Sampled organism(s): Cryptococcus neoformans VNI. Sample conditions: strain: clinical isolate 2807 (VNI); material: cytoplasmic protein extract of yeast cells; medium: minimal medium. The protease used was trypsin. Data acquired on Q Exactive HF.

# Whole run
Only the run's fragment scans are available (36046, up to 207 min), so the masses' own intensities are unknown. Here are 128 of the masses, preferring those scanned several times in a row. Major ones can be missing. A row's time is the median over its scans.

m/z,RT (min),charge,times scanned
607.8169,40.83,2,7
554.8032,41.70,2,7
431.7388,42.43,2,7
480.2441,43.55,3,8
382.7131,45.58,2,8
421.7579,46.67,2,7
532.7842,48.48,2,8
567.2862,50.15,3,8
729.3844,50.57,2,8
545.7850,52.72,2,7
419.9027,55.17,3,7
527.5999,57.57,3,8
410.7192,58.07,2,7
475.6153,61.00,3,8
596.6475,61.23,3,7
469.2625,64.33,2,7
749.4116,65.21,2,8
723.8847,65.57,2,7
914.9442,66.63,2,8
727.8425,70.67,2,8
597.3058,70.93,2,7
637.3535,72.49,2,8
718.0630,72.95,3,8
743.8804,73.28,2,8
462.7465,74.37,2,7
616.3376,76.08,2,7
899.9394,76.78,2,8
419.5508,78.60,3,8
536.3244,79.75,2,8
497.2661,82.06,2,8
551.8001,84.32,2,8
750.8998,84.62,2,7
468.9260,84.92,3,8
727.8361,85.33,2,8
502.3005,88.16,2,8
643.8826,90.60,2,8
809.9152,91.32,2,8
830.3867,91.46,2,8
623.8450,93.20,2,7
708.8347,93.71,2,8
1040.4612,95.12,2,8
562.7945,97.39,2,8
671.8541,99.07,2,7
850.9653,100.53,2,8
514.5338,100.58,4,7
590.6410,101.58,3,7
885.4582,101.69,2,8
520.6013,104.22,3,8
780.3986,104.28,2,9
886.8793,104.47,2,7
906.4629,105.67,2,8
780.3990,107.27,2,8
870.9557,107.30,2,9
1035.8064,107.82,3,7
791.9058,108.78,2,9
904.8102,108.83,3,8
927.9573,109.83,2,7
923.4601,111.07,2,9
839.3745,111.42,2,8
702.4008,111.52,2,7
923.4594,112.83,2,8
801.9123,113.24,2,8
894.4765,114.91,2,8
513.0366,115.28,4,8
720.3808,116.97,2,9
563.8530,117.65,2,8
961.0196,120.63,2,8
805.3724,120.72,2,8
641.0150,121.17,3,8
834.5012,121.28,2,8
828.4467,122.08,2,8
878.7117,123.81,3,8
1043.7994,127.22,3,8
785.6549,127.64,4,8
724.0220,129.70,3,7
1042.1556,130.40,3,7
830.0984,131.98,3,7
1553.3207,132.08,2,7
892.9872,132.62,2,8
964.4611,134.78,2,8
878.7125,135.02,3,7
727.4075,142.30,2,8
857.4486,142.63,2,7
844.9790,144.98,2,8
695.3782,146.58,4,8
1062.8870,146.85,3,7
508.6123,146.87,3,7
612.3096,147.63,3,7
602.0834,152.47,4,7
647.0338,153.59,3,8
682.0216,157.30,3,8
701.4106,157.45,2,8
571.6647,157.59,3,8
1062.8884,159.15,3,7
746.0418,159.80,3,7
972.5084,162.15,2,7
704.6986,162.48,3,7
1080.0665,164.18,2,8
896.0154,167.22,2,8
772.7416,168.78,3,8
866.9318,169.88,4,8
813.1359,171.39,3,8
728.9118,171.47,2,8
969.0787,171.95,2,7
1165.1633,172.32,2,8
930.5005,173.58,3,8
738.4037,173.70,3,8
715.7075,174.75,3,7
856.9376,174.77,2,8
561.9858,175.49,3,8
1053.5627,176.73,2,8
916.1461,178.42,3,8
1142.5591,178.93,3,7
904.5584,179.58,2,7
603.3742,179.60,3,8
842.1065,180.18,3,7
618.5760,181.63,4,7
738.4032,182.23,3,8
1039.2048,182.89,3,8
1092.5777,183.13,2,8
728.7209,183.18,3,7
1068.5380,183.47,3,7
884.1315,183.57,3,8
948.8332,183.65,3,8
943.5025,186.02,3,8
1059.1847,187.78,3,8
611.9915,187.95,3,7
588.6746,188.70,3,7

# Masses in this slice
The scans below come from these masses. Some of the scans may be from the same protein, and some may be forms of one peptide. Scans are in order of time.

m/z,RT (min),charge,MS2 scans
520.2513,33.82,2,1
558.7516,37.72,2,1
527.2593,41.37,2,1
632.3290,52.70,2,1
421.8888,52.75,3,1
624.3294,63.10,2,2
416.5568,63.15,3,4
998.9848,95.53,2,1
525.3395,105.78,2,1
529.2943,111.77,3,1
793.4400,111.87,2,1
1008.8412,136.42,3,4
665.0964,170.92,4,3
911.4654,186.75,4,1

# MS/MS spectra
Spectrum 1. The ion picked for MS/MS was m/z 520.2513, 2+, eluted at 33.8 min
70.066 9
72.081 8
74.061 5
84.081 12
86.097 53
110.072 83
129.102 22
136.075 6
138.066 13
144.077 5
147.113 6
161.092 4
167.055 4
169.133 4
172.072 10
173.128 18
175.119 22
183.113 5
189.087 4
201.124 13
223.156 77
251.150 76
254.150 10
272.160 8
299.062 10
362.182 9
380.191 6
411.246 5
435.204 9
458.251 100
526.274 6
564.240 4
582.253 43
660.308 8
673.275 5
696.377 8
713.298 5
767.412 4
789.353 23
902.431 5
Suggested sequence: HIESDPWR - secure
Peak assignments:
mz,ion
70.066,Imm-P
86.097,Imm-L/I
110.072,Imm-H
175.119,y1
223.156,a2
251.150,b2
362.182,b3-18
380.191,b3
458.251,y3
564.240,b5-18
582.253,b5
660.308,y5
789.353,y6
902.431,y7

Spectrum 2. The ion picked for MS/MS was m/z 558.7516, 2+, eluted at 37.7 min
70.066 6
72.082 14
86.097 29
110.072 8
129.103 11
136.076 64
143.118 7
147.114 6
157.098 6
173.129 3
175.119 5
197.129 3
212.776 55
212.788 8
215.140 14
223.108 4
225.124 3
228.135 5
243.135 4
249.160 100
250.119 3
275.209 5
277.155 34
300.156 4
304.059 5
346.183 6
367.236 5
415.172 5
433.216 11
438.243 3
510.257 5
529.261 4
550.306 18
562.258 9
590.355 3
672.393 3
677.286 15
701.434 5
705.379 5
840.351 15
Suggested sequence: YLYDESGNR - secure
Peak assignments:
mz,ion
86.097,Imm-L/I
136.076,Imm-Y
175.119,y1
249.160,a2
277.155,b2
346.183,y3
433.216,y4
562.258,y5
677.286,y6
840.351,y7

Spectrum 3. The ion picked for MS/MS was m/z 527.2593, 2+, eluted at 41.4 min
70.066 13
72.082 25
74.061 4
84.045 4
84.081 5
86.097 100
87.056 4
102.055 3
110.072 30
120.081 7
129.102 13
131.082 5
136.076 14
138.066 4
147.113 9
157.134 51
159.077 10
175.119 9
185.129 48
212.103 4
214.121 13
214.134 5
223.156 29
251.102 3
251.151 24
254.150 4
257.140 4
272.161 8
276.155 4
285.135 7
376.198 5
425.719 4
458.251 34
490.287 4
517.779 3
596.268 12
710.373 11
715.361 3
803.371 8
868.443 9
Suggested sequence: no reliable match

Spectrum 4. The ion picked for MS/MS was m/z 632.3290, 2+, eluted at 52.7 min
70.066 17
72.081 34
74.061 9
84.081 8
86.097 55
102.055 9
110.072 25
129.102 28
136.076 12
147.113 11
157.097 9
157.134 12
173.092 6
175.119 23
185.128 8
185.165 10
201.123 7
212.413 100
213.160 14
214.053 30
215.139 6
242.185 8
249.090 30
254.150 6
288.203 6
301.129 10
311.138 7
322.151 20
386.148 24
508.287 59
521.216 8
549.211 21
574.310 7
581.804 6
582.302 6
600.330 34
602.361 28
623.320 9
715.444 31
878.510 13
Suggested sequence: TM[Oxidation]HYISNILR - secure
Peak assignments:
mz,ion
74.061,a1
86.097,Imm-L/I
110.072,Imm-H
136.076,Imm-Y
175.119,y1
201.123,int. IS
249.090,b2
288.203,y2
301.129,int. HY
322.151,b3-64
386.148,b3
508.287,y8(2+)
521.216,a4
549.211,b4
581.804,y9(2+)
582.302,y9(2+) 13C
600.330,prec-64(2+)
602.361,y5
623.320,prec-18(2+)
715.444,y6
878.510,y7

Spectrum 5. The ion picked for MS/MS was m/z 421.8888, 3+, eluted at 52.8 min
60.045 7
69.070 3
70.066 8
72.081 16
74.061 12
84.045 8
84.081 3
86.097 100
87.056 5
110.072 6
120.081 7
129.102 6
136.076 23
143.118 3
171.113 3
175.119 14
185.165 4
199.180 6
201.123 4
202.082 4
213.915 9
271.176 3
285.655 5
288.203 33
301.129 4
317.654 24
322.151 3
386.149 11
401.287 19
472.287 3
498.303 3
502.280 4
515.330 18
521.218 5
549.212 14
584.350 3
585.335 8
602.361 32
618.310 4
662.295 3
The same neutral mass as scan 4, in a different charge state and at about the same time. The peaks in common include that scan's b3, b4, y1, y2 and y5.
Suggested sequence: TM[Oxidation]HYISNILR - secure
Peak assignments:
mz,ion
60.045,Imm-S
74.061,a1
86.097,Imm-L/I
87.056,Imm-N
110.072,Imm-H
136.076,Imm-Y
175.119,y1
201.123,int. IS
202.082,int. SN
271.176,y2-17
288.203,y2
301.129,int. HY
322.151,b3-64
386.149,b3
401.287,y3
498.303,y4-17
515.330,y4
521.218,a4
549.212,b4
584.350,y5-18
585.335,y5-17
602.361,y5
662.295,b5

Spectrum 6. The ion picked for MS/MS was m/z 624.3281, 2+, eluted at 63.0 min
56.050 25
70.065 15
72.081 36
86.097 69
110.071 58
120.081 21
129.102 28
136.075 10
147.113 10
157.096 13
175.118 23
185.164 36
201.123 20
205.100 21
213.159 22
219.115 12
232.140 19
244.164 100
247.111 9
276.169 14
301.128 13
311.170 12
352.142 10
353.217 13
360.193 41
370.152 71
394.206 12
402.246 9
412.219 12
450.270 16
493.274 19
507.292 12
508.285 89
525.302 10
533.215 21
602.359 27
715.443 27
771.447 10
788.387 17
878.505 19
Against scan 4, the neutral mass is about 16.00 Da lighter. The peaks in common include scan 4's y1, y5, y6, y7 and y8(2+). Shifted by that mass: scan 4's b3 to 370.152, b4 to 533.215.
Suggested sequence: TMHYISNILR - probable
Peak assignments:
mz,ion
86.097,Imm-L/I
110.071,Imm-H
136.075,Imm-Y
175.118,y1
201.123,int. IS
205.100,a2
301.128,int. HY
352.142,b3-18
370.152,b3
508.285,y8(2+)
533.215,b4
602.359,y5
715.443,y6
878.505,y7

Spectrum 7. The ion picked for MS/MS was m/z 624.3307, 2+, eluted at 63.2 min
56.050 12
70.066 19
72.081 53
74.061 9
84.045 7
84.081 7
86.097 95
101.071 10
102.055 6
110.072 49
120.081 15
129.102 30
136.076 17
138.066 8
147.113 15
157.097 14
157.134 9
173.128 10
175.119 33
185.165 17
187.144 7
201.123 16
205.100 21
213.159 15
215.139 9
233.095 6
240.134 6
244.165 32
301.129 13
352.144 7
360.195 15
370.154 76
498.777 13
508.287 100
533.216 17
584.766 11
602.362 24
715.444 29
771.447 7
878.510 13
Same precursor as scan 6 and at about the same time. Recurring here: that scan's b3, b4, y1, y5, y6, y7 and y8(2+).
Suggested sequence: TMHYISNILR - secure
Peak assignments:
mz,ion
74.061,a1
86.097,Imm-L/I
110.072,Imm-H
136.076,Imm-Y
173.128,int. IS-28
175.119,y1
201.123,int. IS
205.100,a2
233.095,b2
301.129,int. HY
352.144,b3-18
370.154,b3
508.287,y8(2+)
533.216,b4
602.362,y5
715.444,y6
878.510,y7

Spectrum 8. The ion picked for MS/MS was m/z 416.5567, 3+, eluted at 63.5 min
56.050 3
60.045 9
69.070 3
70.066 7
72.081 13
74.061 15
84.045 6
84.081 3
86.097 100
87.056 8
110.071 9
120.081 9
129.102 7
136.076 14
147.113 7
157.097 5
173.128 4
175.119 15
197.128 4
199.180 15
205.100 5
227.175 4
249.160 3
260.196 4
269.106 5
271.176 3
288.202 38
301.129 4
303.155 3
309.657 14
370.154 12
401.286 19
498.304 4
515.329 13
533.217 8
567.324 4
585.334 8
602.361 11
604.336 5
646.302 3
The same neutral mass as scan 7, in a different charge state and at about the same time. Recurring here: that scan's b3, b4, y1 and y5.
Suggested sequence: TMHYISNILR - secure
Peak assignments:
mz,ion
60.045,Imm-S
74.061,a1
86.097,Imm-L/I
87.056,Imm-N
110.071,Imm-H
136.076,Imm-Y
175.119,y1
199.180,int. IL-28
205.100,a2
227.175,int. IL
269.106,int. MH
271.176,y2-17
288.202,y2
301.129,int. HY
370.154,b3
401.286,y3
498.304,y4-17
515.329,y4
533.217,b4
585.334,y5-17
602.361,y5
646.302,b5

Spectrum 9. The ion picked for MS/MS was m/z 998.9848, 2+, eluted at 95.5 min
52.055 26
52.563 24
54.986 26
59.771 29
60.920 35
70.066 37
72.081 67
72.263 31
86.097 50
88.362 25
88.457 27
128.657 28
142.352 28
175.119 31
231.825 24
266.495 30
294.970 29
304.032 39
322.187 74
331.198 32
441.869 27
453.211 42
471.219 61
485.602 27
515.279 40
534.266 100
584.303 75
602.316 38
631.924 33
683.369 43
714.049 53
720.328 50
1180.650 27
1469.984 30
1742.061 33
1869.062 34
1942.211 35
Suggested sequence: SVGSSALVGYAAVDGEPDFR - probable
Peak assignments:
mz,ion
70.066,Imm-P
72.081,Imm-V
86.097,Imm-L/I
175.119,y1
322.187,y2
471.219,b6-18
534.266,y4
584.303,b7-18
602.316,b7
683.369,b8-18
720.328,y6

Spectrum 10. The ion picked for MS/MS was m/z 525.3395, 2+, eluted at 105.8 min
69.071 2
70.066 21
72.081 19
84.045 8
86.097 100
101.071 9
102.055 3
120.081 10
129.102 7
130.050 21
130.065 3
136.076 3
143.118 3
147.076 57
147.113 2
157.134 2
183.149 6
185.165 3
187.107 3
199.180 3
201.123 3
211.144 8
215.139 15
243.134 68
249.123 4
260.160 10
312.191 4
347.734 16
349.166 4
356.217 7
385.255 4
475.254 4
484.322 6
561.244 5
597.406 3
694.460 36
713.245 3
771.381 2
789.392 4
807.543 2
Suggested sequence: IEIPLVLPR - secure
Peak assignments:
mz,ion
70.066,Imm-P
72.081,Imm-V
84.045,Imm-E-18
86.097,Imm-L/I
102.055,Imm-E
183.149,int. IP-28
211.144,int. IP
215.139,a2
243.134,b2
347.734,y6(2+)
356.217,b3
385.255,y3
484.322,y4
597.406,y5
694.460,y6
807.543,y7

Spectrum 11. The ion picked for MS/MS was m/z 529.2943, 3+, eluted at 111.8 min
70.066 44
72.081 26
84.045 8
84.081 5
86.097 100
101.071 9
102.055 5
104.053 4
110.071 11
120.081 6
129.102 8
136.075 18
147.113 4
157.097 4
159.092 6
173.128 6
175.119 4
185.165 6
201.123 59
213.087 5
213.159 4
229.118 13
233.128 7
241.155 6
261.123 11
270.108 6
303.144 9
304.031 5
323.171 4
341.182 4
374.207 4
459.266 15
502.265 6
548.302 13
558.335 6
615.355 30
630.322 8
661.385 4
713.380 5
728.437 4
Suggested sequence: DLPYLQQLGVNAVR - probable
Peak assignments:
mz,ion
70.066,Imm-P
72.081,Imm-V
84.045,Imm-Q-17
86.097,Imm-L/I
101.071,Imm-Q
129.102,int. GV-28
136.075,Imm-Y
157.097,int. GV
175.119,y1
201.123,a2
229.118,b2
233.128,int. PY-28
261.123,int. PY
374.207,int. LPY
459.266,y4
502.265,int. PYLQ
558.335,y5
615.355,y6
630.322,int. PYLQQ
728.437,y7

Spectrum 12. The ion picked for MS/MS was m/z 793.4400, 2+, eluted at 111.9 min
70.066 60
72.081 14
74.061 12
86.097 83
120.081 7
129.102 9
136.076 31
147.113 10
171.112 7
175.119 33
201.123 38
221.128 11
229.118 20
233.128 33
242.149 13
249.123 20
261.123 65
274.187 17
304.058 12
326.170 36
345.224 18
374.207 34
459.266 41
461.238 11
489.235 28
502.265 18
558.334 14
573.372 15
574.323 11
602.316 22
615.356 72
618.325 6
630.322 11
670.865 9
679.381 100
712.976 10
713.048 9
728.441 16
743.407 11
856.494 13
Same neutral mass as scan 11, in a different charge state and at about the same time. Recurring here: scan 11's b2, y1, y4, y5, y6 and y7.
Suggested sequence: DLPYLQQLGVNAVR - secure
Peak assignments:
mz,ion
70.066,Imm-P
72.081,Imm-V
86.097,Imm-L/I
136.076,Imm-Y
171.112,int. LG
175.119,y1
201.123,a2
229.118,b2
233.128,int. PY-28
242.149,int. LQ
261.123,int. PY
274.187,y2
326.170,b3
345.224,y3
374.207,int. LPY
459.266,y4
461.238,a4
489.235,b4
502.265,int. PYLQ
558.334,y5
574.323,a5
602.316,b5
615.356,y6
630.322,int. PYLQQ
670.865,y12-17(2+)
679.381,y12(2+)
728.441,y7
743.407,int. PYLQQL
856.494,y8

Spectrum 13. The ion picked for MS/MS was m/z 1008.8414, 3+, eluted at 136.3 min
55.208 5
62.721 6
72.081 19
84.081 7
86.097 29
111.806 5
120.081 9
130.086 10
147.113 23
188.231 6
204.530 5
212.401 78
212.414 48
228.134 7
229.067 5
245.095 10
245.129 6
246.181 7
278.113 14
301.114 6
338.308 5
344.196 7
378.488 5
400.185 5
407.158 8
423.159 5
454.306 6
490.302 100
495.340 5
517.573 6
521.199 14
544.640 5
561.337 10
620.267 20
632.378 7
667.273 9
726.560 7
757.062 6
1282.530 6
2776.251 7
Suggested sequence: NYENVLGYNVGNEVINLASNTNAAPFVK - probable
Peak assignments:
mz,ion
72.081,Imm-V
84.081,Imm-K-17
86.097,Imm-L/I
120.081,Imm-F
130.086,y1-17
147.113,y1
228.134,int. IN
245.129,int. PF
246.181,y2
278.113,b2
301.114,int. GNE
344.196,int. PFV
400.185,int. VGNE
407.158,b3
490.302,y4
521.199,b4
561.337,y5
620.267,b5
632.378,y6

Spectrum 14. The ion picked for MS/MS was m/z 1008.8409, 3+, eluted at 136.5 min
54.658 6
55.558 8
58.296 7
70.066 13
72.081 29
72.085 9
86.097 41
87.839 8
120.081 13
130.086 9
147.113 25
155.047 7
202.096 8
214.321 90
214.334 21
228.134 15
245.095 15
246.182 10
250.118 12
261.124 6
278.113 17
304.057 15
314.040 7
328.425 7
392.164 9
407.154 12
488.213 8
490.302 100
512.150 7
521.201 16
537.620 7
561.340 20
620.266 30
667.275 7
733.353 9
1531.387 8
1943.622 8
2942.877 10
Same precursor as scan 13 and at about the same time. The peaks in common include scan 13's b2, b3, b4, b5, y1, y2, y4 and y5.
Suggested sequence: NYENVLGYNVGNEVINLASNTNAAPFVK - probable
Peak assignments:
mz,ion
70.066,Imm-P
72.081,Imm-V
86.097,Imm-L/I
120.081,Imm-F
130.086,y1-17
147.113,y1
228.134,int. IN
246.182,y2
250.118,a2
278.113,b2
407.154,b3
490.302,y4
521.201,b4
561.340,y5
620.266,b5
733.353,b6

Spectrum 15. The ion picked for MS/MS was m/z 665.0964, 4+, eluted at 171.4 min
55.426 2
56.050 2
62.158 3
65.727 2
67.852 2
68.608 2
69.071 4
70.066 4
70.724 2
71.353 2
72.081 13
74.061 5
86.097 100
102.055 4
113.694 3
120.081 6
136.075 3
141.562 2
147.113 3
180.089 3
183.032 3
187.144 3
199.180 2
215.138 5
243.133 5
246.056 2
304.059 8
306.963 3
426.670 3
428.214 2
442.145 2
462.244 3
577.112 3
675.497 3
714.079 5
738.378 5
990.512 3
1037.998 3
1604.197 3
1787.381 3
Suggested sequence: unknown

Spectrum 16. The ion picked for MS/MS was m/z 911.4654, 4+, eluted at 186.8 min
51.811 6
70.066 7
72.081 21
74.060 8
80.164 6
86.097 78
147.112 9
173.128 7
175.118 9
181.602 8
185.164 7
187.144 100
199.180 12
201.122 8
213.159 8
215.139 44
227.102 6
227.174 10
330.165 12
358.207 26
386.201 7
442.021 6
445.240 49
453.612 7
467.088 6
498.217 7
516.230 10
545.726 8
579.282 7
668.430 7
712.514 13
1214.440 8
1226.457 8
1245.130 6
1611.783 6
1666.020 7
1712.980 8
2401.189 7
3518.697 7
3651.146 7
Suggested sequence: no reliable match

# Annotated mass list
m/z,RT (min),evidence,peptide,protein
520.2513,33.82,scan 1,HIESDPWR,Glycogen debranching enzyme (J9VS96)
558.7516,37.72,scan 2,YLYDESGNR,"1,3-beta-glucanosyltransferase (J9VZ45)"
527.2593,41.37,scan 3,unknown,-
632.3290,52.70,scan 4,TM[Oxidation]HYISNILR,Glycogen debranching enzyme (J9VS96)
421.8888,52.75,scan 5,TM[Oxidation]HYISNILR,Glycogen debranching enzyme (J9VS96)
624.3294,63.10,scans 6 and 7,TMHYISNILR,Glycogen debranching enzyme (J9VS96)
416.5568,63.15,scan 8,TMHYISNILR,Glycogen debranching enzyme (J9VS96)
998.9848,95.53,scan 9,SVGSSALVGYAAVDGEPDFR,"1,3-beta-glucanosyltransferase (J9VZ45)"
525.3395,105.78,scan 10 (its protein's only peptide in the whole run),IEIPLVLPR,Mitochondrial K+-H+ exchange-related-domain-containing protein (J9VYC7) (rests on one peptide)
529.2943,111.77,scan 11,DLPYLQQLGVNAVR,"1,3-beta-glucanosyltransferase (J9VZ45)"
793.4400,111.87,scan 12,DLPYLQQLGVNAVR,"1,3-beta-glucanosyltransferase (J9VZ45)"
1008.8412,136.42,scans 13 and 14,NYENVLGYNVGNEVINLASNTNAAPFVK,"1,3-beta-glucanosyltransferase (J9VZ45)"
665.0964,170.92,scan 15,unknown,-
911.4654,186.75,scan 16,unknown,-

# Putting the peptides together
- Scans 1, 4, 5, 6, 7 and 8: 2 peptides of Glycogen debranching enzyme (CNAG_04879, J9VS96). These scans cover residues 1532-1541 and 1546-1553 of its 1593 residues.
- Scans 2, 9, 11, 12, 13 and 14: 4 peptides of 1,3-beta-glucanosyltransferase (CNAG_06501, J9VZ45). These scans cover residues 30-38, 84-97, 157-184 and 196-215 of its 565 residues.